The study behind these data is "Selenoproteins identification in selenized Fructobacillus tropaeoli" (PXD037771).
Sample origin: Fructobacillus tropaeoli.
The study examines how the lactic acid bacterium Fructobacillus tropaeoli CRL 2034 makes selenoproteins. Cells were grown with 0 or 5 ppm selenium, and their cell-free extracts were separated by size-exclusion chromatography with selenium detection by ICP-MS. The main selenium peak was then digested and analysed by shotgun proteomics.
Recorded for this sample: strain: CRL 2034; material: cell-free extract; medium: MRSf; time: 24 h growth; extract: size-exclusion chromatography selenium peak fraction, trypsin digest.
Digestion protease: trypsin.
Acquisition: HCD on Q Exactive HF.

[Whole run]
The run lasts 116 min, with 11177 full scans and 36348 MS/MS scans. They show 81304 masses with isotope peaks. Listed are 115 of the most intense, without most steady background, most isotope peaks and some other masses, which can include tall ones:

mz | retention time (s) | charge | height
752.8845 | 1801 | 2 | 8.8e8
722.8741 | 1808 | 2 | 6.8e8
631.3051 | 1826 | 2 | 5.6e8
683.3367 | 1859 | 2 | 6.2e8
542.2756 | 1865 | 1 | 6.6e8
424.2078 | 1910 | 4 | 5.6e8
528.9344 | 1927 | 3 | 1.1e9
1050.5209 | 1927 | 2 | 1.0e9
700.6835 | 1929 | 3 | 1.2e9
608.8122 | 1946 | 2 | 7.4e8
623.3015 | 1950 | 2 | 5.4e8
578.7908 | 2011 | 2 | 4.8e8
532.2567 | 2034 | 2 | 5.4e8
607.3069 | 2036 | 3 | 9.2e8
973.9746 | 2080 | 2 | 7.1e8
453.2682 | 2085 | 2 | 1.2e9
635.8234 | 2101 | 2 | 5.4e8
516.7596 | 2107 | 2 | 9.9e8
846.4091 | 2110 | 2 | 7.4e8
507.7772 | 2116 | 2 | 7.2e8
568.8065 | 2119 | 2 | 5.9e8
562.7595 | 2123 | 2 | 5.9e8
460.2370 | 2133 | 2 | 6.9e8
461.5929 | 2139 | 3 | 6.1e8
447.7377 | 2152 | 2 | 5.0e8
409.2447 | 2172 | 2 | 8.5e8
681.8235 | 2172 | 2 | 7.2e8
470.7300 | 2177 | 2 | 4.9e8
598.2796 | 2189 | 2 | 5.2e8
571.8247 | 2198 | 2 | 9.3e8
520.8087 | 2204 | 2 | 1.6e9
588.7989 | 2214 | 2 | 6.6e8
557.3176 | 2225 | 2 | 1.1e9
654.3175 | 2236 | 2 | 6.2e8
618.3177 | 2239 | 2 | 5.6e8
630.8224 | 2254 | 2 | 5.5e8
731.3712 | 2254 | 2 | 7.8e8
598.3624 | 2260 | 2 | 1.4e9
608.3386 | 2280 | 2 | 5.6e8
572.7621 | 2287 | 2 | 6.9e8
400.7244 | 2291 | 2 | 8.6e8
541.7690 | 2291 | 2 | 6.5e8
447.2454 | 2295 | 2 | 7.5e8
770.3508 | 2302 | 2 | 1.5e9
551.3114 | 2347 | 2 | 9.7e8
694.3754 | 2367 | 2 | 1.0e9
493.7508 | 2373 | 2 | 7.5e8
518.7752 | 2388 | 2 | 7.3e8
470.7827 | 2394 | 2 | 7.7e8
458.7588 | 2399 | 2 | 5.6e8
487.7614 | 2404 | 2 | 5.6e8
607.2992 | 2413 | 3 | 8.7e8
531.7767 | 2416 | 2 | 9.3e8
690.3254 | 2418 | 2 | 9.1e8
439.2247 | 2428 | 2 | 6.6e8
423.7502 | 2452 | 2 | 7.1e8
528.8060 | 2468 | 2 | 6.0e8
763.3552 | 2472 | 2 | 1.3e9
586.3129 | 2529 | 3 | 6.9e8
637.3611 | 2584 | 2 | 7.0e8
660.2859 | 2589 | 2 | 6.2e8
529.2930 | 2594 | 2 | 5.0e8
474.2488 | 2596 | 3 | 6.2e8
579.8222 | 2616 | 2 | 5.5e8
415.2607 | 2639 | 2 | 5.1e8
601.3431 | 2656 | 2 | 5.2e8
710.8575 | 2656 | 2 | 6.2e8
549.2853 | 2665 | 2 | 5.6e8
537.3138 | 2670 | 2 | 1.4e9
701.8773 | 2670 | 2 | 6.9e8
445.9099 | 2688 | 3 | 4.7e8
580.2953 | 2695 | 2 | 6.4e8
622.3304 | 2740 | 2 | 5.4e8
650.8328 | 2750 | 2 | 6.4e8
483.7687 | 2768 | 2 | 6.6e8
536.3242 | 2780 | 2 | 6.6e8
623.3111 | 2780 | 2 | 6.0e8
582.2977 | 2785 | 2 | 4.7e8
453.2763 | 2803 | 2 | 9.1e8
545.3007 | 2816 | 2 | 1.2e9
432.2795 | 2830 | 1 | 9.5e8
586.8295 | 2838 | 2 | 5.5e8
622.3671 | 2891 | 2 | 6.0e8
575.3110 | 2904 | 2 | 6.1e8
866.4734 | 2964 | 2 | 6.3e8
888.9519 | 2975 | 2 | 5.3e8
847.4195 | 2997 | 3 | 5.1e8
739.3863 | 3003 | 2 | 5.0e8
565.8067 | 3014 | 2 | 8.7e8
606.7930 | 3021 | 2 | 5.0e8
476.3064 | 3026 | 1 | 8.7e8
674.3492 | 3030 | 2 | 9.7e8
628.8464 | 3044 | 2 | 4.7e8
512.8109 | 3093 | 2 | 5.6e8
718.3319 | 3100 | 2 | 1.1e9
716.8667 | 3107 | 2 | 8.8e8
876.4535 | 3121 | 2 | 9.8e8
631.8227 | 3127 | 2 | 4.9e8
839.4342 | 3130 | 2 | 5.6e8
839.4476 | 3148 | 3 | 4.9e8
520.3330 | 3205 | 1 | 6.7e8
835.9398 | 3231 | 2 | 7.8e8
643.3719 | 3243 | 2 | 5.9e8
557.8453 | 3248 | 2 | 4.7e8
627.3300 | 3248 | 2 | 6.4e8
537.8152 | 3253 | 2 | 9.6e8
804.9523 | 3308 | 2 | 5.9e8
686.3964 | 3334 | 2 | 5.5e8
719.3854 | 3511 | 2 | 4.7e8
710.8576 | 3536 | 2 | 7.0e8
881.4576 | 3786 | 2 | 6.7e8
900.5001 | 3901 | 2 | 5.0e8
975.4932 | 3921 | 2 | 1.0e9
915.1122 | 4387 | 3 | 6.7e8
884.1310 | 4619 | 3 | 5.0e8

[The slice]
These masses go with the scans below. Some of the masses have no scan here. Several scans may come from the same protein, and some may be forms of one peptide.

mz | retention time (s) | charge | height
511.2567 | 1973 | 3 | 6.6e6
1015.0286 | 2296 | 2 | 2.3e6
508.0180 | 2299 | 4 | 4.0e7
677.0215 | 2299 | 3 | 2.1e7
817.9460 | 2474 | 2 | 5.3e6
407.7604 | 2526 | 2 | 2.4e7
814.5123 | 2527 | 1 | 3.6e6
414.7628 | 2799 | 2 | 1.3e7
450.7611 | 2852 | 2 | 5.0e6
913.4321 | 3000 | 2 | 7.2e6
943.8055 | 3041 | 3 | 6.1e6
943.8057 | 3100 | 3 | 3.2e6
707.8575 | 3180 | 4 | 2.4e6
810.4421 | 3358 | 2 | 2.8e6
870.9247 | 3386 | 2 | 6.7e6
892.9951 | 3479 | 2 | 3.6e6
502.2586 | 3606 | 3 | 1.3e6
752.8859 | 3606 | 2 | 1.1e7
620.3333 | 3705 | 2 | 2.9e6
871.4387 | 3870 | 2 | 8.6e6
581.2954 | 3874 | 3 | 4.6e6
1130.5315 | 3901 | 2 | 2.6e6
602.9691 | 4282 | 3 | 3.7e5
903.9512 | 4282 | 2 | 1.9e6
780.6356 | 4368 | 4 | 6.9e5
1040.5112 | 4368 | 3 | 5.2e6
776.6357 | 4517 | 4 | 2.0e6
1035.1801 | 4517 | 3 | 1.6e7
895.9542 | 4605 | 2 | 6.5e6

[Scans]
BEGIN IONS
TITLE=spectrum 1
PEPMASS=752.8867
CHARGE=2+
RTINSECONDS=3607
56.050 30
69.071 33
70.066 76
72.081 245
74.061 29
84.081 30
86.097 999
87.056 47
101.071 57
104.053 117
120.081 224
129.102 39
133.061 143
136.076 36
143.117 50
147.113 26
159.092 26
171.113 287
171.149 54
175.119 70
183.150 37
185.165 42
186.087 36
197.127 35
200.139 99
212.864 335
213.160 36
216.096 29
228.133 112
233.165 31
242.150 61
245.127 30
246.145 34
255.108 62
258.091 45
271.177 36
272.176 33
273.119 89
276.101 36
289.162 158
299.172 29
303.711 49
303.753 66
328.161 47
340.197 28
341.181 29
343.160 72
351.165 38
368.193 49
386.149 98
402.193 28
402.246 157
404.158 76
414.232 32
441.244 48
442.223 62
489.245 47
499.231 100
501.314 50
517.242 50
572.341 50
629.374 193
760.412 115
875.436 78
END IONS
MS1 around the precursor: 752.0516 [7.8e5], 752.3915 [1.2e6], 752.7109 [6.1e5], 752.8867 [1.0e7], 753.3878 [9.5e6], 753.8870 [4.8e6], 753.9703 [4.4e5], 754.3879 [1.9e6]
Peak annotations:
- y1 +R, 175.12
- y3 +GG, 289.16
- y4 +L, 402.25
- y5 +V, 501.31
- y7 +GA, 629.37
- y8 +M, 760.41
- y9 +D, 875.44
- b2 +IG, 171.11
- b3 +A, 242.15
- b4 +G, 299.17
- b6 +SM, 517.24
- b5-H2O, 368.19
- b6-H2O, 499.23
- a2, 143.12
- a4, 271.18
- internal VL-CO, 185.17
- internal GAG, 186.09
- internal VL, 213.16
- internal AGS, 216.10
- internal GAV, 228.13
- internal GSM-H2O, 258.09
- internal GAGS, 273.12
- internal GSM, 276.10
- imm. V, 72.08
- imm. L/I, 86.10
- imm. M, 104.05
Proposed peptide: IGAGSMIDMGAVLGGR
Conf.: near certain
Protein: 2,3,4,5-tetrahydropyridine-2,6-dicarboxylate N-acetyltransferase (dapH, A0ABM9MML2)

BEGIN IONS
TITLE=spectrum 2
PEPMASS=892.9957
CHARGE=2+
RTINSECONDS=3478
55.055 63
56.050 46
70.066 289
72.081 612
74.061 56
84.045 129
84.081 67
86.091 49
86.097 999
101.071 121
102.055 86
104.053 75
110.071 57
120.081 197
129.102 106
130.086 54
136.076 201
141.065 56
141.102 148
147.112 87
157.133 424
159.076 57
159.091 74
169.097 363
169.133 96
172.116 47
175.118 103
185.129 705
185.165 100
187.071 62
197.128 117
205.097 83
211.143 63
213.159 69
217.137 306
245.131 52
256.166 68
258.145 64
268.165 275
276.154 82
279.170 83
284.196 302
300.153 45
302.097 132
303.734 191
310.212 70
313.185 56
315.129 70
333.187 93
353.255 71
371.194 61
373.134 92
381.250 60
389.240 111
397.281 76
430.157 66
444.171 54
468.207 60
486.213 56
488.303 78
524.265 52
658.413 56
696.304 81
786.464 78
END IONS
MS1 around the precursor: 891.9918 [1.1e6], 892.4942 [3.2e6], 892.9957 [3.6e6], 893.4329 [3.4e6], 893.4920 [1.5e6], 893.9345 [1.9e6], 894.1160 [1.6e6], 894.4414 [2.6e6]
Peak annotations:
- y1 +K, 147.11
- y2 +E, 276.15
- y3 +I, 389.24
- y4 +V, 488.30
- y6 +GI, 658.41
- y8 +GA, 786.46
- b2 +AL, 185.13
- b3 +A, 256.17
- b4 +D, 371.19
- b5 +D, 486.21
- y1-H2O, 129.10
- y1-NH3, 130.09
- y2-H2O, 258.15
- b5-H2O, 468.21
- a2, 157.13
- internal AD-CO, 159.08
- internal IV-CO, 185.17
- internal AD, 187.07
- internal IV, 213.16
- internal LAD, 300.15
- internal ADD, 302.10
- internal DAGA, 315.13
- internal ADDA, 373.13
- imm. V, 72.08
- imm. T, 74.06
- imm. E-H2O, 84.05
- imm. K-NH3, 84.08
- imm. L/I, 86.10
- imm. E, 102.06
Proposed peptide: ALADDAGATIVGAGIVIEK at M+1
Conf.: near certain
Protein: Xanthine phosphoribosyltransferase (xpt, A0A3F3H3H0)

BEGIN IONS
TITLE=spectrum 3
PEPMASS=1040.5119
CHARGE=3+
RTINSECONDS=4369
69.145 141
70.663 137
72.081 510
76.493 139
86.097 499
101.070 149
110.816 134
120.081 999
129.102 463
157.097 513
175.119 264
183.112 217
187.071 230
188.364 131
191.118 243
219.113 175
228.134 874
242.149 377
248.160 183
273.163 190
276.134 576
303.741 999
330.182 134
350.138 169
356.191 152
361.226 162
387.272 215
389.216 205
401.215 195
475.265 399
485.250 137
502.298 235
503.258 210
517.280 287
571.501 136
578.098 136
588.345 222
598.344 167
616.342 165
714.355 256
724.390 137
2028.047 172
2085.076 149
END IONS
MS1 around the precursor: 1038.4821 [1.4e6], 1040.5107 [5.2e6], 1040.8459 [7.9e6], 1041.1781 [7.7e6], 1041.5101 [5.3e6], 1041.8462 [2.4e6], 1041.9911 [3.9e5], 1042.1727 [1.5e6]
Peak annotations:
- y1 +R, 175.12
- y3 +LV, 387.27
- y4 +D, 502.30
- b2 +GV, 157.10
- b3 +A, 228.13
- b6 +FGA, 503.26
- b7 +L, 616.34
- b6-H2O, 485.25
- a2, 129.10
- a6, 475.27
- internal GE, 187.07
- internal AF-CO, 191.12
- internal AF, 219.11
- internal GAL, 242.15
- internal AFG, 276.13
- internal FGAL, 389.22
- imm. V, 72.08
- imm. L/I, 86.10
- imm. Q, 101.07
- imm. F, 120.08
Proposed peptide: GVAFGALFPDSPDTM[Oxidation]HQVGEFALVDDLVR
Conf.: very likely
Protein: Acetylornithine deacetylase/Succinyl-diaminopimelate desuccinylase or related deacylase (ArgE) (FTRO_0013150, A0A3F3H6M6)

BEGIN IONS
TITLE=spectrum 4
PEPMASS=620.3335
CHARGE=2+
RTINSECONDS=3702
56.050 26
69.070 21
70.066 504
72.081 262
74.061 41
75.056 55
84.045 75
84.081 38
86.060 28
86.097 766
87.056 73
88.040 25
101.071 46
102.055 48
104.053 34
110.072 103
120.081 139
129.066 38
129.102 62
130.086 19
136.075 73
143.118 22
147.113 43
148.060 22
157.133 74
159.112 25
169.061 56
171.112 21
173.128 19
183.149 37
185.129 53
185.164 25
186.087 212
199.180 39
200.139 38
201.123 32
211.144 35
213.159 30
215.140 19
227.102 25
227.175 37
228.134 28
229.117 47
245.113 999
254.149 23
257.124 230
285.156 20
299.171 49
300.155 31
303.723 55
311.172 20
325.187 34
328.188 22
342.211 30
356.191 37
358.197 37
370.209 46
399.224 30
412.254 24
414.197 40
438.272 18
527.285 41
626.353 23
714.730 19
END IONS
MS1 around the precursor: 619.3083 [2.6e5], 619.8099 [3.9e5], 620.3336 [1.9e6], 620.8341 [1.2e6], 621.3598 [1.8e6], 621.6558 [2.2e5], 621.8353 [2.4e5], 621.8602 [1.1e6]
Peak annotations:
- y1 +E, 148.06
- y2 +P, 245.11
- y3 +L, 358.20
- b2 +GQ, 186.09
- b3 +A, 257.12
- b4 +I, 370.21
- y2-H2O, 227.10
- b2-NH3, 169.06
- a4, 342.21
- internal AI-CO, 157.13
- internal LP-CO, 183.15
- internal AI, 185.13
- internal IV-CO, 185.16
- internal NL-CO, 200.14
- internal DL-CO, 201.12
- internal LP, 211.14
- internal IV, 213.16
- internal NL, 228.13
- internal DL, 229.12
- internal LAN, 299.17
- internal DLA, 300.16
- internal NLP, 325.19
- internal IVD, 328.19
- internal AIVD, 399.22
- internal QAIV, 412.25
- internal DLAN, 414.20
- imm. P, 70.07
- imm. V, 72.08
- imm. E-H2O, 84.05
- imm. L/I, 86.10
- imm. N, 87.06
- imm. D, 88.04
- imm. Q, 101.07
- imm. E, 102.06
Proposed peptide: GQAIVDLANLPE
Conf.: near certain
Protein: Acetylornithine deacetylase/Succinyl-diaminopimelate desuccinylase or related deacylase (ArgE) (FTRO_0013150, A0A3F3H6M6)

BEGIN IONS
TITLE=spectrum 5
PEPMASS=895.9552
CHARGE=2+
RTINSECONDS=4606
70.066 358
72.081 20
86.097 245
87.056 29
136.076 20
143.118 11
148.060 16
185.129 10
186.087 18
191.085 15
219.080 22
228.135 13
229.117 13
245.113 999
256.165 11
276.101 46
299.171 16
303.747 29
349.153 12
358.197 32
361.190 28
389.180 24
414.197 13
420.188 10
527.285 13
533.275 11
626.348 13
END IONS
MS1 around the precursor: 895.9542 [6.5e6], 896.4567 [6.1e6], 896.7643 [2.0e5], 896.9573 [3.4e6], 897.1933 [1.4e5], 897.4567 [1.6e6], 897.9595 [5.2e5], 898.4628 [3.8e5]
Compared with scan 4, this peptide measures about 551.24 Da heavier. Recurring here: scan 4's y1, y2 and y3.
Peak annotations:
- y1 +E, 148.06
- y2 +P, 245.11
- y3 +L, 358.20
- b2 +SM, 219.08
- b3 +G, 276.10
- a2, 191.09
- internal AI, 185.13
- internal GQ, 186.09
- internal NL, 228.14
- internal DL, 229.12
- internal LAN, 299.17
- internal YGQ, 349.15
- internal DLAN, 414.20
- internal YGQA, 420.19
- imm. P, 70.07
- imm. V, 72.08
- imm. L/I, 86.10
- imm. N, 87.06
- imm. Y, 136.08
Proposed peptide: SMGIYGQAIVDLANLPE
Conf.: very likely
Protein: Acetylornithine deacetylase/Succinyl-diaminopimelate desuccinylase or related deacylase (ArgE) (FTRO_0013150, A0A3F3H6M6)

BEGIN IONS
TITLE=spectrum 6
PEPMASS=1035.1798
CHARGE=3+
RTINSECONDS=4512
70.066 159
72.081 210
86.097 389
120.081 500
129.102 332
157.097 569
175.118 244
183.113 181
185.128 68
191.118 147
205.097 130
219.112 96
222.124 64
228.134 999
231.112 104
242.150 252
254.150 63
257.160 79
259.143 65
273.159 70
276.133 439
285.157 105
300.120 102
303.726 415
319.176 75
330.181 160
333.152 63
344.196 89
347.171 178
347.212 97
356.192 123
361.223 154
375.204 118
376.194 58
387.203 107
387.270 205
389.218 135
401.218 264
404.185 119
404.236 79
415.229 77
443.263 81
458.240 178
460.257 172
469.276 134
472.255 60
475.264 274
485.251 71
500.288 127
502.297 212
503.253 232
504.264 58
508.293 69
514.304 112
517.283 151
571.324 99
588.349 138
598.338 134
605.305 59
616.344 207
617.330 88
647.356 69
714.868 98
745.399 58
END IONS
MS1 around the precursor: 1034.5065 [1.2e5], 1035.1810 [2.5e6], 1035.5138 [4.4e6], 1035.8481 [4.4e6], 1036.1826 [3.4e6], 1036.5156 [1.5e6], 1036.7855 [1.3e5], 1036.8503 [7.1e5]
Relative to scan 3, this peptide measures about 16.00 Da lighter. Recurring here: that scan's b2, b3, b7, y1, y3 and y4.
Peak annotations:
- y1 +R, 175.12
- y3 +LV, 387.27
- y4 +D, 502.30
- y5 +D, 617.33
- b2 +GV, 157.10
- b3 +A, 228.13
- b4 +F, 375.20
- b7 +GAL, 616.34
- y2-NH3, 257.16
- b6-H2O, 485.25
- b7-H2O, 598.34
- b8-H2O, 745.40
- a2, 129.10
- a7, 588.35
- internal AL, 185.13
- internal AF-CO, 191.12
- internal FG, 205.10
- internal AF, 219.11
- internal GAL, 242.15
- internal AFG, 276.13
- internal QVG, 285.16
- internal PDS, 300.12
- internal AFGA, 347.17
- internal FGAL, 389.22
- imm. P, 70.07
- imm. V, 72.08
- imm. L/I, 86.10
- imm. F, 120.08
Proposed peptide: GVAFGALFPDSPDTMHQVGEFALVDDLVR
Conf.: very likely
Protein: Acetylornithine deacetylase/Succinyl-diaminopimelate desuccinylase or related deacylase (ArgE) (FTRO_0013150, A0A3F3H6M6)

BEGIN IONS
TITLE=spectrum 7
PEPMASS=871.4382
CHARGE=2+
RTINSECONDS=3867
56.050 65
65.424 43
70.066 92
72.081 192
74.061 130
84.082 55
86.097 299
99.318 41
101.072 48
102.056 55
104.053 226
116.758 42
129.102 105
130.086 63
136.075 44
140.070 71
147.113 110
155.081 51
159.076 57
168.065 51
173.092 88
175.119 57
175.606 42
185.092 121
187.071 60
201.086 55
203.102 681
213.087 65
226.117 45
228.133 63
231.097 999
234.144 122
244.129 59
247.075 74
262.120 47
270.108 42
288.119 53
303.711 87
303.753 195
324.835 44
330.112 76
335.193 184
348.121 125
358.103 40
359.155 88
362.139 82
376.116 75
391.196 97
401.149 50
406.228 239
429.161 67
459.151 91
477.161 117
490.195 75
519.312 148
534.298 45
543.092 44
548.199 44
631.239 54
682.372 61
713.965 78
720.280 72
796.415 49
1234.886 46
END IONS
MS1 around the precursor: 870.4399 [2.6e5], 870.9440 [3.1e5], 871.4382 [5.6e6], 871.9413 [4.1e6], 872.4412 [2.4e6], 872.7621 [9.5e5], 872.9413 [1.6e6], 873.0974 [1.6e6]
Peak annotations:
- y1 +K, 147.11
- y2 +S, 234.14
- y3 +T, 335.19
- y4 +A, 406.23
- y5 +L, 519.31
- y6 +Y, 682.37
- y7 +N, 796.42
- b2 +TE, 231.10
- b3 +M, 362.14
- b4 +D, 477.16
- b7 +TAA, 720.28
- y1-H2O, 129.10
- y1-NH3, 130.09
- b2-H2O, 213.09
- b4-H2O, 459.15
- b6-H2O, 631.24
- a1, 74.06
- a2, 203.10
- internal TA-H2O, 155.08
- internal TA, 173.09
- internal TAA-H2O, 226.12
- internal IN, 228.13
- internal TAA, 244.13
- internal MD, 247.08
- internal DTA-H2O, 270.11
- internal DTA, 288.12
- internal MDT-H2O, 330.11
- internal MDT, 348.12
- internal EMD-H2O, 358.10
- internal DTAA, 359.16
- internal EMD, 376.12
- internal INY, 391.20
- imm. K-NH3, 84.08
- imm. L/I, 86.10
- imm. E, 102.06
- imm. M, 104.05
- imm. Y, 136.08
Proposed peptide: TEMDTAAIINYLATSK
Conf.: near certain
Protein: 2,3,4,5-tetrahydropyridine-2,6-dicarboxylate N-acetyltransferase (dapH, A0ABM9MML2)

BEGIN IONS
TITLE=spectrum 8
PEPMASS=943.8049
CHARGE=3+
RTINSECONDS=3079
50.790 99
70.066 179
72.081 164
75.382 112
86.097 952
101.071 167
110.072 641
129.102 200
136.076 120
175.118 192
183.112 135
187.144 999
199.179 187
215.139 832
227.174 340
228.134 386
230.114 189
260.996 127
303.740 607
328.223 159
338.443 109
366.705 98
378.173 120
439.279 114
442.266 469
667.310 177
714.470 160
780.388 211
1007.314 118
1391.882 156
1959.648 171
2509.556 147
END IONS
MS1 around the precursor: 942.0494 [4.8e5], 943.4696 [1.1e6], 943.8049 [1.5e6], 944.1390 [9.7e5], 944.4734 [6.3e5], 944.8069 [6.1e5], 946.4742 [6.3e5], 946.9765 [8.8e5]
Peak annotations:
- y1 +R, 175.12
- y7, 667.31
- y8 +I, 780.39
- b2 +TL, 215.14
- b3 +L, 328.22
- b4 +N, 442.27
- y3-NH3, 378.17
- a2, 187.14
- internal LL-CO, 199.18
- internal LL, 227.17
- internal LN, 228.13
- internal QT, 230.11
- imm. V, 72.08
- imm. L/I, 86.10
- imm. Q, 101.07
- imm. H, 110.07
- imm. Y, 136.08
Proposed peptide: TLLNIYHDQTGLEAHDQVIGGGTYGR at M+1
Conf.: toss-up
Protein: Acetylornithine deacetylase/Succinyl-diaminopimelate desuccinylase or related deacylase (ArgE) (FTRO_0013150, A0A3F3H6M6), if the peptide is right

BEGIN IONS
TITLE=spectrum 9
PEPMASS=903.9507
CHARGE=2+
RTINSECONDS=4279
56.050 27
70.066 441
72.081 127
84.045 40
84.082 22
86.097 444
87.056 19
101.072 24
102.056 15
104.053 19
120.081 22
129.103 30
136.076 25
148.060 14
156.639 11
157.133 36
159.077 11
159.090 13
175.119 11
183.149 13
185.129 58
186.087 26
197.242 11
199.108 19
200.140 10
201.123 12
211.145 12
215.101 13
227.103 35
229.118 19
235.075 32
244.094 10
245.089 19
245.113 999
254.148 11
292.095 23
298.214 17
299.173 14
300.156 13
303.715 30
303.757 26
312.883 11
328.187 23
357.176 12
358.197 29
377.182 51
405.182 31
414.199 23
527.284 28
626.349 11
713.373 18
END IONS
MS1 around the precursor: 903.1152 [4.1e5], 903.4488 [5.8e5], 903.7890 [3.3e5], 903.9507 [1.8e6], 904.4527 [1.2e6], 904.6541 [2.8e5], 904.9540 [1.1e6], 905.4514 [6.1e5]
Against scan 5, this peptide measures about 15.99 Da heavier. Recurring here: scan 5's y1, y2 and y3. Shifted by that mass: scan 5's b2 to 235.08, b3 to 292.10.
Peak annotations:
- y1 +E, 148.06
- y2 +P, 245.11
- y3 +L, 358.20
- b2 +SM[Oxidation], 235.08
- b3 +G, 292.10
- b4 +I, 405.18
- y2-H2O, 227.10
- a4, 377.18
- internal AI-CO, 157.13
- internal LP-CO, 183.15
- internal AI, 185.13
- internal GQ, 186.09
- internal DL-CO, 201.12
- internal LP, 211.15
- internal VD, 215.10
- internal DL, 229.12
- internal LAN, 299.17
- internal DLA, 300.16
- internal IVD, 328.19
- internal DLAN, 414.20
- imm. P, 70.07
- imm. V, 72.08
- imm. E-H2O, 84.05
- imm. L/I, 86.10
- imm. N, 87.06
- imm. Q, 101.07
- imm. E, 102.06
- imm. M, 104.05
- imm. Y, 136.08
Proposed peptide: SM[Oxidation]GIYGQAIVDLANLPE
Conf.: very likely
Protein: Acetylornithine deacetylase/Succinyl-diaminopimelate desuccinylase or related deacylase (ArgE) (FTRO_0013150, A0A3F3H6M6)

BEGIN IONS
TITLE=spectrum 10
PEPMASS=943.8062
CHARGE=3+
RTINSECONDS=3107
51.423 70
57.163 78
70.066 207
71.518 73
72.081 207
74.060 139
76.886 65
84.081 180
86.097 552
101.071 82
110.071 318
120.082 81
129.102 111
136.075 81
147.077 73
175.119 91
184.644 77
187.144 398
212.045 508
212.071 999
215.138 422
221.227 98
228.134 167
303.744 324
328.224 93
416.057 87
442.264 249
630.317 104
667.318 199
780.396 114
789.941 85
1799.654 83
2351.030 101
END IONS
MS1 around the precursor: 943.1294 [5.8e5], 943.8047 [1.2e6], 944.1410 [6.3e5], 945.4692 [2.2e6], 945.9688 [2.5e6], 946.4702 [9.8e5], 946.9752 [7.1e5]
Peak annotations:
- y1 +R, 175.12
- y7, 667.32
- y8 +I, 780.40
- y12²⁺, 630.32
- b2 +TL, 215.14
- b3 +L, 328.22
- b4 +N, 442.26
- a1, 74.06
- a2, 187.14
- internal LN, 228.13
- imm. V, 72.08
- imm. L/I, 86.10
- imm. Q, 101.07
- imm. H, 110.07
- imm. Y, 136.08
Proposed peptide: TLLNIYHDQTGLEAHDQVIGGGTYGR at M+1
Conf.: very likely
Protein: Acetylornithine deacetylase/Succinyl-diaminopimelate desuccinylase or related deacylase (ArgE) (FTRO_0013150, A0A3F3H6M6)

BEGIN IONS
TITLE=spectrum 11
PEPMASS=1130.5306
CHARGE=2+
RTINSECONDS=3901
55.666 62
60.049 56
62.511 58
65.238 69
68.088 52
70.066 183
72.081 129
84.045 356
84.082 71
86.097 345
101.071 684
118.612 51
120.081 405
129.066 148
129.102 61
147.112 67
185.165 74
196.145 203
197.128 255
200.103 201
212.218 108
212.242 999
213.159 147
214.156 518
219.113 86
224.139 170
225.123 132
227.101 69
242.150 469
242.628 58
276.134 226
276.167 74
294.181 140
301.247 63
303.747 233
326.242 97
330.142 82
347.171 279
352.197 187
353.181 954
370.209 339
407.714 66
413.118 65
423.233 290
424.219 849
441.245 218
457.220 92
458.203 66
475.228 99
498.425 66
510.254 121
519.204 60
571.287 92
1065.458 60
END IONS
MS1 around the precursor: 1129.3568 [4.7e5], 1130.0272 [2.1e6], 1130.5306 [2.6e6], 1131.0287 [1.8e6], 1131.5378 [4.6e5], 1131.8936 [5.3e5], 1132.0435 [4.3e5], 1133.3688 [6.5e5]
Peak annotations: none
Proposed peptide: unidentified

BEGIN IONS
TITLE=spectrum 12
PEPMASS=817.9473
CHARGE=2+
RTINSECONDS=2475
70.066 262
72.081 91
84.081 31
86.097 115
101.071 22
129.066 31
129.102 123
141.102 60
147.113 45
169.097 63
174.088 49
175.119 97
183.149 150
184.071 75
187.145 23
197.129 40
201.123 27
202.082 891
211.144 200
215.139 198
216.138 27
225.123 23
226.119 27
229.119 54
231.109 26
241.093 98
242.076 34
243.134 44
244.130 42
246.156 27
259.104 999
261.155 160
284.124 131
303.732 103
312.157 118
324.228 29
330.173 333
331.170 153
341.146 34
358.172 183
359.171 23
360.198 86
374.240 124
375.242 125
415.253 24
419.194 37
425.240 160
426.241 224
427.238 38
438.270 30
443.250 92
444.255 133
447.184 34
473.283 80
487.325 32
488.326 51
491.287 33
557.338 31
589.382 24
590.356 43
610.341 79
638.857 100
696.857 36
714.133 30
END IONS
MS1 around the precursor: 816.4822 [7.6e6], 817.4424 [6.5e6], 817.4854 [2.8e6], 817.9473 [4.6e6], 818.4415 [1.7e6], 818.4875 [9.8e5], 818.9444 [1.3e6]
Peak annotations:
- y1 +R, 175.12
- y2 +A, 246.16
- y3 +N, 360.20
- y4 +L, 473.28
- y5 +H, 610.34
- y11²⁺, 638.86
- b2 +NS, 202.08
- b3 +G, 259.10
- b4 +V, 358.17
- b2-H2O, 184.07
- b3-H2O, 241.09
- b3-NH3, 242.08
- b4-NH3, 341.15
- a2, 174.09
- a3, 231.11
- internal PL-CO, 183.15
- internal VP, 197.13
- internal PL, 211.14
- internal SGV-H2O, 226.12
- internal SGV, 244.13
- internal PLL, 324.23
- internal PLLN, 438.27
- imm. P, 70.07
- imm. V, 72.08
- imm. L/I, 86.10
- imm. Q, 101.07
Proposed peptide: NSGVPLLNTQHLNAR at M+1
Conf.: near certain
Protein: 2,3,4,5-tetrahydropyridine-2,6-dicarboxylate N-acetyltransferase (dapH, A0ABM9MML2)

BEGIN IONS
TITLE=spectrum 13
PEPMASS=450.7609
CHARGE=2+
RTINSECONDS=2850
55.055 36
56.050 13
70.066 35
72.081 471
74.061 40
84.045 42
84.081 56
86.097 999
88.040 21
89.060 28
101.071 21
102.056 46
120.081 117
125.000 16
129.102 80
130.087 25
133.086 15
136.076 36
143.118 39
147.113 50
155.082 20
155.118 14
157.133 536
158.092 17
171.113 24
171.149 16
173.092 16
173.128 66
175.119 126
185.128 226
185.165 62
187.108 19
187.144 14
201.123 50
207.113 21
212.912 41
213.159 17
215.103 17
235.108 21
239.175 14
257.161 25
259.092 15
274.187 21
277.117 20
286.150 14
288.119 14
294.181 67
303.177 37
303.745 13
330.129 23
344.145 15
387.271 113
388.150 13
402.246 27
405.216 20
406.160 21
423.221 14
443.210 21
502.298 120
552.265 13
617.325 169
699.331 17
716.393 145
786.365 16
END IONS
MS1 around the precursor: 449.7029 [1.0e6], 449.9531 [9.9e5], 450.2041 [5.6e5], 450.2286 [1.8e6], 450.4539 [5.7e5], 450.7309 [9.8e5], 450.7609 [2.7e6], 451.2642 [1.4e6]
Compared with scan 6, this peptide measures about 2203.01 Da lighter. Shared peaks include that scan's y1, y3, y4 and y5.
Peak annotations:
- y1 +R, 175.12
- y2 +V, 274.19
- y3 +L, 387.27
- y4 +D, 502.30
- y5 +D, 617.33
- y6 +V, 716.39
- b2 +AL, 185.13
- y1-NH3, 158.09
- y2-NH3, 257.16
- a2, 157.13
- internal LV-CO, 185.17
- internal VD-CO, 187.11
- internal LV, 213.16
- internal VD, 215.10
- internal VDD, 330.13
- internal DDL, 344.15
- internal LVDD, 443.21
- imm. V, 72.08
- imm. L/I, 86.10
- imm. D, 88.04
Proposed peptide: ALVDDLVR
Conf.: near certain
Protein: Acetylornithine deacetylase/Succinyl-diaminopimelate desuccinylase or related deacylase (ArgE) (FTRO_0013150, A0A3F3H6M6)

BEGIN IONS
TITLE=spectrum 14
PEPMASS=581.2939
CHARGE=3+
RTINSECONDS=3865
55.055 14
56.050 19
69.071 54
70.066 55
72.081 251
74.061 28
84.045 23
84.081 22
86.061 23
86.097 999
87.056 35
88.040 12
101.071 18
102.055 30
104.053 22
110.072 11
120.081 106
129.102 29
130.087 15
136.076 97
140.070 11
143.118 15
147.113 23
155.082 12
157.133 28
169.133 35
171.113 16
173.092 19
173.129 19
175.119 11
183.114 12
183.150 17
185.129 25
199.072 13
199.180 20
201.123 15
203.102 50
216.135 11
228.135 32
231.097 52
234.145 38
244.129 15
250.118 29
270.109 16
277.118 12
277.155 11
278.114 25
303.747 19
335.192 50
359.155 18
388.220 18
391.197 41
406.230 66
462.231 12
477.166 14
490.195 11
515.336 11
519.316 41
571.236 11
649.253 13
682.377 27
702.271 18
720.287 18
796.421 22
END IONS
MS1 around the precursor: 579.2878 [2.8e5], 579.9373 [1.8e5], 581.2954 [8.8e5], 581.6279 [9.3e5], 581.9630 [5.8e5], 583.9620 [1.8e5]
Same neutral mass as scan 7, at another charge and at about the same time. Shared peaks include scan 7's b7, y1, y2, y3, y4, y5, y6 and y7.
Peak annotations:
- y1 +K, 147.11
- y1²⁺, 74.06
- y2 +S, 234.15
- y3 +T, 335.19
- y4 +A, 406.23
- y5 +L, 519.32
- y6 +Y, 682.38
- y7 +N, 796.42
- b2 +TE, 231.10
- b4 +MD, 477.17
- b6 +TA, 649.25
- b7 +A, 720.29
- y1-H2O, 129.10
- y1-NH3, 130.09
- y2-H2O, 216.14
- y4-H2O, 388.22
- b7-H2O, 702.27
- a2, 203.10
- internal TA-H2O, 155.08
- internal AI-CO, 157.13
- internal TA, 173.09
- internal AI, 185.13
- internal IN, 228.14
- internal TAA, 244.13
- internal NY-CO, 250.12
- internal YL, 277.16
- internal NY, 278.11
- internal DTAA, 359.16
- internal INY, 391.20
- imm. E-H2O, 84.05
- imm. K-NH3, 84.08
- imm. L/I, 86.10
- imm. N, 87.06
- imm. D, 88.04
- imm. E, 102.06
- imm. M, 104.05
- imm. Y, 136.08
Proposed peptide: TEMDTAAIINYLATSK
Conf.: near certain
Protein: 2,3,4,5-tetrahydropyridine-2,6-dicarboxylate N-acetyltransferase (dapH, A0ABM9MML2)

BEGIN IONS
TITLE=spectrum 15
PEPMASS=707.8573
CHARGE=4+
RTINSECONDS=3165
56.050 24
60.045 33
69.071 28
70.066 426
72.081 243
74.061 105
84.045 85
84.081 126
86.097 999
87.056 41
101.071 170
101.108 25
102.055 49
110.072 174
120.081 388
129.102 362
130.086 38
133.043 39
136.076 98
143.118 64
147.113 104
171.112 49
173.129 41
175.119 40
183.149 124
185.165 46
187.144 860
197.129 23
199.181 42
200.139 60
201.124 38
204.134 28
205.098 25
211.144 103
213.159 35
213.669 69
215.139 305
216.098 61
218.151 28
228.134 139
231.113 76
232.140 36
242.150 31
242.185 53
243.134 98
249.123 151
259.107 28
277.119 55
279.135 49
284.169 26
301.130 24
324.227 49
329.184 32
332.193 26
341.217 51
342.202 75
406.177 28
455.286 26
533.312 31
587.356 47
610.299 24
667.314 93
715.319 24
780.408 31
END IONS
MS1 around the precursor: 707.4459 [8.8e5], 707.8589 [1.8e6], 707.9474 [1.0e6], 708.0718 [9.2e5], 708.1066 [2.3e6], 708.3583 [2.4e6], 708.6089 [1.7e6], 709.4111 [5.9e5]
Peak annotations:
- y1 +R, 175.12
- y2 +G, 232.14
- y6, 610.30
- y7 +G, 667.31
- y8 +I, 780.41
- b2 +TL, 215.14
- b2-H2O, 197.13
- a1, 74.06
- a2, 187.14
- internal GL-CO, 143.12
- internal GL, 171.11
- internal VI-CO, 185.17
- internal LN-CO, 200.14
- internal VI, 213.16
- internal GGT, 216.10
- internal LN, 228.13
- internal LE, 243.13
- internal YH, 301.13
- internal LLN, 341.22
- imm. V, 72.08
- imm. E-H2O, 84.05
- imm. L/I, 86.10
- imm. N, 87.06
- imm. Q, 101.07
- imm. E, 102.06
- imm. H, 110.07
- imm. Y, 136.08
Proposed peptide: TLLNIYHDQTGLEAHDQVIGGGTYGR
Conf.: toss-up
Protein: Acetylornithine deacetylase/Succinyl-diaminopimelate desuccinylase or related deacylase (ArgE) (FTRO_0013150, A0A3F3H6M6), if the peptide is right

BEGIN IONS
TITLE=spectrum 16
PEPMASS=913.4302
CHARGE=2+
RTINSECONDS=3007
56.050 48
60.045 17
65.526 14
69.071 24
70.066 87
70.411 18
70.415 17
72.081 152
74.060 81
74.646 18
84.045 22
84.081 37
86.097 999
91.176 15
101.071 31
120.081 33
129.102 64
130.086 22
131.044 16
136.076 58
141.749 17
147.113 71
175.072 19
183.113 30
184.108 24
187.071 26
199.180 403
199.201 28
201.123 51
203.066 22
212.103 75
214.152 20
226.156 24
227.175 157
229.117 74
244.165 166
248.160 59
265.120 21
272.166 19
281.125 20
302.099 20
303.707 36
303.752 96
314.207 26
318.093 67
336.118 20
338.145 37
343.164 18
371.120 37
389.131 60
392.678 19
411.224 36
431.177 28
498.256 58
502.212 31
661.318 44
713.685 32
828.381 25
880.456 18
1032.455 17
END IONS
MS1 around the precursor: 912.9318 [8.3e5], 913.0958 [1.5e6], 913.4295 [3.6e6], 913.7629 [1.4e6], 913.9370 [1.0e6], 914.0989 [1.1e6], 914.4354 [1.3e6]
Peak annotations:
- y1 +K, 147.11
- y2 +T, 248.16
- y3 +Y, 411.22
- y4 +S, 498.26
- y5 +Y, 661.32
- b2 +IL, 227.18
- b3 +S, 314.21
- y1-H2O, 129.10
- y1-NH3, 130.09
- a2, 199.18
- internal SD-CO, 175.07
- internal LS-H2O, 183.11
- internal DA, 187.07
- internal LS, 201.12
- internal SD, 203.07
- internal YT, 265.12
- internal DDA, 302.10
- internal SDD, 318.09
- internal SDDA, 389.13
- internal LSDD, 431.18
- imm. S, 60.05
- imm. V, 72.08
- imm. T, 74.06
- imm. K-NH3, 84.08
- imm. L/I, 86.10
- imm. Y, 136.08
Proposed peptide: ILSDDAYTADVYSYTK at M+1
Conf.: very likely
Protein: Xanthine phosphoribosyltransferase (xpt, A0A3F3H3H0)

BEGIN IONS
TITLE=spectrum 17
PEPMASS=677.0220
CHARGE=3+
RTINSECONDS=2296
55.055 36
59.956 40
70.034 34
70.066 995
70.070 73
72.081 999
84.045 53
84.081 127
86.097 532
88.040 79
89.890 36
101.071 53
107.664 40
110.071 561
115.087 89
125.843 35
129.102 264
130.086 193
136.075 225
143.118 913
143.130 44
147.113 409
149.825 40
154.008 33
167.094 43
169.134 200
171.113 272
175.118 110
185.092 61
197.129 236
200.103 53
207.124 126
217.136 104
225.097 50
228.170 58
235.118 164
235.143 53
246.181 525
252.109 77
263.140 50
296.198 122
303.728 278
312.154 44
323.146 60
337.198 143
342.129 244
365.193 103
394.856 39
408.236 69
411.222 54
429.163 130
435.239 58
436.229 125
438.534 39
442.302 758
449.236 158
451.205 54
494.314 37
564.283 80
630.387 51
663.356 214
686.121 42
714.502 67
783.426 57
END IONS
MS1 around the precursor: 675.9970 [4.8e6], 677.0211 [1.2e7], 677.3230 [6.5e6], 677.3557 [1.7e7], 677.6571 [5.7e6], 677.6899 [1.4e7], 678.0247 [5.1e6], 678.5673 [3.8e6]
Peak annotations:
- y1 +K, 147.11
- y2 +V, 246.18
- y4 +PV, 442.30
- y7 +PED, 783.43
- b2 +IG, 171.11
- b4 +GH, 365.19
- b5 +A, 436.23
- b6 +Q, 564.28
- b7 +V, 663.36
- b9²⁺ +PH, 449.24
- y1-H2O, 129.10
- y1-NH3, 130.09
- y2-H2O, 228.17
- a2, 143.12
- a4, 337.20
- a5, 408.24
- internal VP-CO, 169.13
- internal SP, 185.09
- internal VP, 197.13
- internal AQ, 200.10
- internal PH-CO, 207.12
- internal PH, 235.12
- internal YV-CO, 235.14
- internal GGH, 252.11
- internal YV, 263.14
- internal PVV, 296.20
- internal DPV, 312.15
- internal GGHA, 323.15
- internal PED, 342.13
- internal DPVV, 411.22
- internal SPED, 429.16
- imm. P, 70.07
- imm. V, 72.08
- imm. E-H2O, 84.05
- imm. K-NH3, 84.08
- imm. L/I, 86.10
- imm. D, 88.04
- imm. Q, 101.07
- imm. H, 110.07
- imm. Y, 136.08
Proposed peptide: IGGHAQVPHYVSPEDPVVK
Conf.: near certain
Protein: Acetylornithine deacetylase/Succinyl-diaminopimelate desuccinylase or related deacylase (ArgE) (FTRO_0013150, A0A3F3H6M6)

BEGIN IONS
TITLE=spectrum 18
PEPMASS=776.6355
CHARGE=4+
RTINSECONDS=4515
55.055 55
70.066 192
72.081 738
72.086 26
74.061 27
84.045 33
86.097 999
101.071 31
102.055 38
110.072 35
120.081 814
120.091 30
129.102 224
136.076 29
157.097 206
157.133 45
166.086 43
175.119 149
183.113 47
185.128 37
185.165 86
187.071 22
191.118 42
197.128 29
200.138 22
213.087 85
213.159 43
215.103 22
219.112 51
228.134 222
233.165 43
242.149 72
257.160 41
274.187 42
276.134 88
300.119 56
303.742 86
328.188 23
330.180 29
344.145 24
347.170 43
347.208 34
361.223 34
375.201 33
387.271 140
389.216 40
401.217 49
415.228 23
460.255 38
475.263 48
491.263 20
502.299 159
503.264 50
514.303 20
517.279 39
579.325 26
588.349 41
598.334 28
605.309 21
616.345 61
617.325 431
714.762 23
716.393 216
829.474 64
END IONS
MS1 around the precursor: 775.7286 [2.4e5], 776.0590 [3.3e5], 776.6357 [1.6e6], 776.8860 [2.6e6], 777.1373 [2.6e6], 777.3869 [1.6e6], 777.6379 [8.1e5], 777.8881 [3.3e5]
Same neutral mass as scan 6, in a different charge state and at about the same time. Recurring here: that scan's b2, b3, b4, b7, y1, y3, y4 and y5.
Peak annotations:
- y1 +R, 175.12
- y2 +V, 274.19
- y3 +L, 387.27
- y4 +D, 502.30
- y5 +D, 617.33
- y6 +V, 716.39
- y7 +L, 829.47
- b2 +GV, 157.10
- b3 +A, 228.13
- b4 +F, 375.20
- b6 +GA, 503.26
- b7 +L, 616.35
- y2-NH3, 257.16
- b7-H2O, 598.33
- a2, 129.10
- a3, 200.14
- a4, 347.21
- a6, 475.26
- a7, 588.35
- internal AL-CO, 157.13
- internal AL, 185.13
- internal LV-CO, 185.17
- internal GE, 187.07
- internal AF-CO, 191.12
- internal PD, 213.09
- internal LV, 213.16
- internal VD, 215.10
- internal AF, 219.11
- internal GAL, 242.15
- internal AFG, 276.13
- internal PDS, 300.12
- internal LVD, 328.19
- internal DDL, 344.15
- internal AFGA, 347.17
- internal FGAL, 389.22
- imm. P, 70.07
- imm. V, 72.08
- imm. T, 74.06
- imm. E-H2O, 84.05
- imm. L/I, 86.10
- imm. Q, 101.07
- imm. E, 102.06
- imm. H, 110.07
- imm. F, 120.08
Proposed peptide: GVAFGALFPDSPDTMHQVGEFALVDDLVR
Conf.: very likely
Protein: Acetylornithine deacetylase/Succinyl-diaminopimelate desuccinylase or related deacylase (ArgE) (FTRO_0013150, A0A3F3H6M6)

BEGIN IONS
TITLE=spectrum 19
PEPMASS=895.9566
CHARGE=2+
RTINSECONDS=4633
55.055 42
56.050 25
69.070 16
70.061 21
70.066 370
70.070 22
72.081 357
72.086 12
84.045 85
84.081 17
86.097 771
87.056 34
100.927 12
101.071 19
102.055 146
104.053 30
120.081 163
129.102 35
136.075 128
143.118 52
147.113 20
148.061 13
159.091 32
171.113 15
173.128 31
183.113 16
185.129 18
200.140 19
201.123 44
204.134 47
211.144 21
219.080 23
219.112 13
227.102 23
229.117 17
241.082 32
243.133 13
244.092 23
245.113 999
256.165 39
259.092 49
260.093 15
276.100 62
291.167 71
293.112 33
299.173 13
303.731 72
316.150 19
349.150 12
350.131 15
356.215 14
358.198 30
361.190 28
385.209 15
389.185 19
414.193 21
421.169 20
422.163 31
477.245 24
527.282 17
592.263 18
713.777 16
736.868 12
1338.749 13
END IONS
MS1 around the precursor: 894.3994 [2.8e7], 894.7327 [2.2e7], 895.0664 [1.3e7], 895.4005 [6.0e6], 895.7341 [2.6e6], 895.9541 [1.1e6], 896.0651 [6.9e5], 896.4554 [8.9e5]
The same precursor as scan 5 and at about the same time. Recurring here: scan 5's b2, b3, y1, y2 and y3.
Peak annotations:
- y1 +E, 148.06
- y2 +P, 245.11
- y3 +L, 358.20
- b2 +SM, 219.08
- b3 +G, 276.10
- b4 +I, 389.19
- y2-H2O, 227.10
- a4, 361.19
- internal GI-CO, 143.12
- internal GI, 171.11
- internal AI, 185.13
- internal DL-CO, 201.12
- internal LP, 211.14
- internal DL, 229.12
- internal LAN, 299.17
- internal YGQ, 349.15
- imm. P, 70.07
- imm. V, 72.08
- imm. E-H2O, 84.05
- imm. L/I, 86.10
- imm. N, 87.06
- imm. Q, 101.07
- imm. E, 102.06
- imm. M, 104.05
- imm. Y, 136.08
Proposed peptide: SMGIYGQAIVDLANLPE
Conf.: very likely
Protein: Acetylornithine deacetylase/Succinyl-diaminopimelate desuccinylase or related deacylase (ArgE) (FTRO_0013150, A0A3F3H6M6)

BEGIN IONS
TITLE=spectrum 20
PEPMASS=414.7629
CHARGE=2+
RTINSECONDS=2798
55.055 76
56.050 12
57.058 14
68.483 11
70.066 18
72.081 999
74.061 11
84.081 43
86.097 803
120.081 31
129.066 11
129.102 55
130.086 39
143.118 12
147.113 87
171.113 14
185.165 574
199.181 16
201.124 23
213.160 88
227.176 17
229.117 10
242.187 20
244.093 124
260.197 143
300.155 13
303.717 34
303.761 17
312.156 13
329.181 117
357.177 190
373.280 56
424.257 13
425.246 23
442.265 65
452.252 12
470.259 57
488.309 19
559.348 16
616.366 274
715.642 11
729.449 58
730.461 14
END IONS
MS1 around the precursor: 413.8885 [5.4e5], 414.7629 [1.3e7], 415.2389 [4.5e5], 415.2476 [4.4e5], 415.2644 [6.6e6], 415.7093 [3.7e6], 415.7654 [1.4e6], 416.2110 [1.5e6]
Peak annotations:
- y1 +K, 147.11
- y2 +L, 260.20
- y3 +I, 373.28
- y4 +D, 488.31
- y5 +A, 559.35
- y6 +G, 616.37
- y7 +L, 729.45
- b2 +VL, 213.16
- y1-H2O, 129.10
- y1-NH3, 130.09
- a2, 185.17
- a3, 242.19
- internal GA, 129.07
- internal LG-CO, 143.12
- internal LG, 171.11
- internal IL-CO, 199.18
- internal DI-CO, 201.12
- internal IL, 227.18
- internal DI, 229.12
- internal GAD, 244.09
- internal ADI, 300.16
- internal LGAD, 357.18
- imm. V, 72.08
- imm. K-NH3, 84.08
- imm. L/I, 86.10
Proposed peptide: VLGADILK
Conf.: near certain
Protein: Xanthine phosphoribosyltransferase (xpt, A0A3F3H3H0)

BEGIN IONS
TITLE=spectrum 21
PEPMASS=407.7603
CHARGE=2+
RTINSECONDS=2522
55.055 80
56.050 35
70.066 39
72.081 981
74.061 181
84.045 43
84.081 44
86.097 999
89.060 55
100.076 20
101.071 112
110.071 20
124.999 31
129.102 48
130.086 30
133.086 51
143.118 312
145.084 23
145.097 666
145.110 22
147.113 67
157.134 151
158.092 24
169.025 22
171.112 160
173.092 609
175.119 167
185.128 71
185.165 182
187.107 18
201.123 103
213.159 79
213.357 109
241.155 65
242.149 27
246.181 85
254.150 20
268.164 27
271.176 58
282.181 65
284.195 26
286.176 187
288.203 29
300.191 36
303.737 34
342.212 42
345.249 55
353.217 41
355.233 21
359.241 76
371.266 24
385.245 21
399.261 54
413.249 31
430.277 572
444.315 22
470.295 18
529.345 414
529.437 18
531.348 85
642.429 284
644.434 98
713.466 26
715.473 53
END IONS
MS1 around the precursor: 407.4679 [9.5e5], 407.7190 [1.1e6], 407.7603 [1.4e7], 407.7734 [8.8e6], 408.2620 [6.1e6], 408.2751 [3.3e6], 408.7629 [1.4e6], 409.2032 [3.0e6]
Peak annotations:
- y1 +R, 175.12
- y2 +L, 288.20
- y3 +A, 359.24
- y4 +A, 430.28
- y5 +V, 529.35
- y6 +L, 642.43
- y7 +A, 713.47
- b2 +TA, 173.09
- b3 +L, 286.18
- b4 +V, 385.25
- y1-NH3, 158.09
- y2-NH3, 271.18
- y3-NH3, 342.21
- y4-NH3, 413.25
- b3-H2O, 268.16
- a1, 74.06
- a2, 145.10
- internal AL-CO, 157.13
- internal AL, 185.13
- internal LV-CO, 185.17
- internal LV, 213.16
- internal VAA, 242.15
- internal ALVA, 355.23
- imm. V, 72.08
- imm. L/I, 86.10
Proposed peptide: TALVAALR
Conf.: near certain
Protein: 2,3,4,5-tetrahydropyridine-2,6-dicarboxylate N-acetyltransferase (dapH, A0ABM9MML2)
Further peaks fit a co-eluting peptide: VALSVVVK, charge 2, m/z 407.77; its peaks: y1 147.11, b2 171.11, y2 246.18, b3 284.20, y3 345.25, y4 444.32, b5 470.30, y5 531.35, y6 644.43, y7 715.47

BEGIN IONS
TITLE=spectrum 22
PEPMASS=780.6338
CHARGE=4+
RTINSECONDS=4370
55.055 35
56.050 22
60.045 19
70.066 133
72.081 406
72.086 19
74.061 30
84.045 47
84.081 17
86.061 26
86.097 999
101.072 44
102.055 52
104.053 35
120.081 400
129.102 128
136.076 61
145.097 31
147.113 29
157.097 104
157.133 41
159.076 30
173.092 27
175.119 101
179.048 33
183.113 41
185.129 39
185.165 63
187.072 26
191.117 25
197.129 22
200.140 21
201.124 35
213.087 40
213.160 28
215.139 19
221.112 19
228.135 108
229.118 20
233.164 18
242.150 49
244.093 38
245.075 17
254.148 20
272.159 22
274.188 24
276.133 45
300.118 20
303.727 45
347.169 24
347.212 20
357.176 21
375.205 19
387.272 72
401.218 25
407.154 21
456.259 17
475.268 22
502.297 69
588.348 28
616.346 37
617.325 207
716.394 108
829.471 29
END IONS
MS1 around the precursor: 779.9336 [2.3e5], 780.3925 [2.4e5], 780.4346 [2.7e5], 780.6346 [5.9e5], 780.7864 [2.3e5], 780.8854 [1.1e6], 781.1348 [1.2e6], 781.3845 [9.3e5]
The same neutral mass as scan 3, at another charge and at about the same time. The peaks in common include scan 3's b2, b3, b7, y1, y3 and y4.
Peak annotations:
- y1 +R, 175.12
- y2 +V, 274.19
- y3 +L, 387.27
- y4 +D, 502.30
- y5 +D, 617.33
- y6 +V, 716.39
- y7 +L, 829.47
- b2 +GV, 157.10
- b3 +A, 228.14
- b4 +F, 375.21
- b7 +GAL, 616.35
- a2, 129.10
- a3, 200.14
- a7, 588.35
- internal AL-CO, 157.13
- internal GE-CO, 159.08
- internal AL, 185.13
- internal LV-CO, 185.17
- internal GE, 187.07
- internal DL-CO, 201.12
- internal PD, 213.09
- internal LV, 213.16
- internal DL, 229.12
- internal GAL, 242.15
- internal AFG, 276.13
- internal PDS, 300.12
- internal AFGA, 347.17
- imm. S, 60.05
- imm. P, 70.07
- imm. V, 72.08
- imm. T, 74.06
- imm. E-H2O, 84.05
- imm. L/I, 86.10
- imm. Q, 101.07
- imm. E, 102.06
- imm. M, 104.05
- imm. F, 120.08
Proposed peptide: GVAFGALFPDSPDTM[Oxidation]HQVGEFALVDDLVR
Conf.: very likely
Protein: Acetylornithine deacetylase/Succinyl-diaminopimelate desuccinylase or related deacylase (ArgE) (FTRO_0013150, A0A3F3H6M6)

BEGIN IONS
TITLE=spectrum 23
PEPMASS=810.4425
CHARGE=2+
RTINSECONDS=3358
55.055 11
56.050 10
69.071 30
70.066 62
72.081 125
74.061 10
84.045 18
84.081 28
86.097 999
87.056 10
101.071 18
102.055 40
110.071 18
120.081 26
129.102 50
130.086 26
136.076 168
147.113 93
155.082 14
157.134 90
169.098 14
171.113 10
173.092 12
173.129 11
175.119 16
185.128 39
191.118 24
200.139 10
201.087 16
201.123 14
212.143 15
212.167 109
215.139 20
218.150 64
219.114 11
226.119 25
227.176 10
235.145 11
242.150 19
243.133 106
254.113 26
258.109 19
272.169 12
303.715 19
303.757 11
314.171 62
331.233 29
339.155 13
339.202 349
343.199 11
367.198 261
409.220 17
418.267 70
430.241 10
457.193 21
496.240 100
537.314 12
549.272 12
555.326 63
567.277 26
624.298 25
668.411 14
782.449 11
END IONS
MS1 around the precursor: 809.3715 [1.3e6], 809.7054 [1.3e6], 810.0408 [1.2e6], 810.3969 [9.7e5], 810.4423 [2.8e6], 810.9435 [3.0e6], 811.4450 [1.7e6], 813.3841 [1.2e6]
Peak annotations:
- y1 +K, 147.11
- y2 +A, 218.15
- y3 +L, 331.23
- y4 +S, 418.27
- y5 +H, 555.33
- y6 +I, 668.41
- y7 +N, 782.45
- b3 +[Gln->pyro-Glu]-QAA, 254.11
- b4 +I, 367.20
- b5 +E, 496.24
- b6 +A, 567.28
- b7 +G, 624.30
- y1-H2O, 129.10
- y1-NH3, 130.09
- y2-H2O, 200.14
- y2-NH3, 201.12
- y5-H2O, 537.31
- b6-H2O, 549.27
- a1, 84.05
- a2, 155.08
- a3, 226.12
- a4, 339.20
- internal AI-CO, 157.13
- internal GL, 171.11
- internal EA-CO, 173.09
- internal AI, 185.13
- internal EA, 201.09
- internal LT, 215.14
- internal AGL, 242.15
- internal IE, 243.13
- internal EAG, 258.11
- internal AIE, 314.17
- internal AGLT, 343.20
- internal HSLA, 409.22
- imm. T, 74.06
- imm. K-NH3, 84.08
- imm. L/I, 86.10
- imm. N, 87.06
- imm. Q, 101.07
- imm. E, 102.06
- imm. H, 110.07
Proposed peptide: [Gln->pyro-Glu]-QAAIEAGLTNIHSLAK
Conf.: near certain
Protein: Xanthine phosphoribosyltransferase (xpt, A0A3F3H3H0)

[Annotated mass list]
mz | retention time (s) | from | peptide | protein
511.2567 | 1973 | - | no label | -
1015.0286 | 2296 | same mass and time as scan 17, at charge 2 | IGGHAQVPHYVSPEDPVVK | Acetylornithine deacetylase/Succinyl-diaminopimelate desuccinylase or related deacylase (ArgE) (A0A3F3H6M6)
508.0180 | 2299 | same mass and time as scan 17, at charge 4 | IGGHAQVPHYVSPEDPVVK | Acetylornithine deacetylase/Succinyl-diaminopimelate desuccinylase or related deacylase (ArgE) (A0A3F3H6M6)
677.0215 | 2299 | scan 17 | IGGHAQVPHYVSPEDPVVK | Acetylornithine deacetylase/Succinyl-diaminopimelate desuccinylase or related deacylase (ArgE) (A0A3F3H6M6)
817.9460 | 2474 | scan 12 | NSGVPLLNTQHLNAR at M+1 | dapH
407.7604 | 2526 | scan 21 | TALVAALR | dapH
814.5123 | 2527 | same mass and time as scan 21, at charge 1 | TALVAALR | dapH
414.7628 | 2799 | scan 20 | VLGADILK | xpt
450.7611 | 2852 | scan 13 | ALVDDLVR | Acetylornithine deacetylase/Succinyl-diaminopimelate desuccinylase or related deacylase (ArgE) (A0A3F3H6M6)
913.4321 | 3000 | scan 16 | ILSDDAYTADVYSYTK at M+1 | xpt
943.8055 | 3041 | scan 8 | TLLNIYHDQTGLEAHDQVIGGGTYGR at M+1 (uncertain) | Acetylornithine deacetylase/Succinyl-diaminopimelate desuccinylase or related deacylase (ArgE) (A0A3F3H6M6), if the peptide is right
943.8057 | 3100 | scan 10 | TLLNIYHDQTGLEAHDQVIGGGTYGR at M+1 | Acetylornithine deacetylase/Succinyl-diaminopimelate desuccinylase or related deacylase (ArgE) (A0A3F3H6M6)
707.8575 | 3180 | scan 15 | TLLNIYHDQTGLEAHDQVIGGGTYGR (uncertain) | Acetylornithine deacetylase/Succinyl-diaminopimelate desuccinylase or related deacylase (ArgE) (A0A3F3H6M6), if the peptide is right
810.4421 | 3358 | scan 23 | [Gln->pyro-Glu]-QAAIEAGLTNIHSLAK | xpt
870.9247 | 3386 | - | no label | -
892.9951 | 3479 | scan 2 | ALADDAGATIVGAGIVIEK at M+1 | xpt
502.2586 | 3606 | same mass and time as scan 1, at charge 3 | IGAGSMIDMGAVLGGR | dapH
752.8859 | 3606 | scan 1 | IGAGSMIDMGAVLGGR | dapH
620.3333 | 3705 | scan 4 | GQAIVDLANLPE | Acetylornithine deacetylase/Succinyl-diaminopimelate desuccinylase or related deacylase (ArgE) (A0A3F3H6M6)
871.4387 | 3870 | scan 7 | TEMDTAAIINYLATSK | dapH
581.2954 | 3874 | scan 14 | TEMDTAAIINYLATSK | dapH
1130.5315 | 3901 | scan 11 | no label | -
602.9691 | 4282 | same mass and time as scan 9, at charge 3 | SM[Oxidation]GIYGQAIVDLANLPE | Acetylornithine deacetylase/Succinyl-diaminopimelate desuccinylase or related deacylase (ArgE) (A0A3F3H6M6)
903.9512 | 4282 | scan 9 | SM[Oxidation]GIYGQAIVDLANLPE | Acetylornithine deacetylase/Succinyl-diaminopimelate desuccinylase or related deacylase (ArgE) (A0A3F3H6M6)
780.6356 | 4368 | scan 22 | GVAFGALFPDSPDTM[Oxidation]HQVGEFALVDDLVR | Acetylornithine deacetylase/Succinyl-diaminopimelate desuccinylase or related deacylase (ArgE) (A0A3F3H6M6)
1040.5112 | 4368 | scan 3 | GVAFGALFPDSPDTM[Oxidation]HQVGEFALVDDLVR | Acetylornithine deacetylase/Succinyl-diaminopimelate desuccinylase or related deacylase (ArgE) (A0A3F3H6M6)
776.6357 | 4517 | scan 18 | GVAFGALFPDSPDTMHQVGEFALVDDLVR | Acetylornithine deacetylase/Succinyl-diaminopimelate desuccinylase or related deacylase (ArgE) (A0A3F3H6M6)
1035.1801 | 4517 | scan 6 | GVAFGALFPDSPDTMHQVGEFALVDDLVR | Acetylornithine deacetylase/Succinyl-diaminopimelate desuccinylase or related deacylase (ArgE) (A0A3F3H6M6)
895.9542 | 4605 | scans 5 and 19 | SMGIYGQAIVDLANLPE | Acetylornithine deacetylase/Succinyl-diaminopimelate desuccinylase or related deacylase (ArgE) (A0A3F3H6M6)

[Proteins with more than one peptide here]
- Scans 1, 7, 12, 14 and 21: 4 peptides of 2,3,4,5-tetrahydropyridine-2,6-dicarboxylate N-acetyltransferase (dapH, A0ABM9MML2). These scans cover residues 2-17, 79-93, 124-139 and 227-234 of its 236 residues.
- Scans 2, 16, 20 and 23: 4 peptides of Xanthine phosphoribosyltransferase (xpt, A0A3F3H3H0). These scans cover residues 14-21, 86-101, 138-156 and 163-178 of its 193 residues.
- Scans 3, 4, 5, 6, 9, 10, 13, 17, 18, 19 and 22: 6 peptides of Acetylornithine deacetylase/Succinyl-diaminopimelate desuccinylase or related deacylase (ArgE) (FTRO_0013150, A0A3F3H6M6). These scans cover residues 377-421 and 426-471 of its 471 residues. Scans 8 and 15 may belong here too.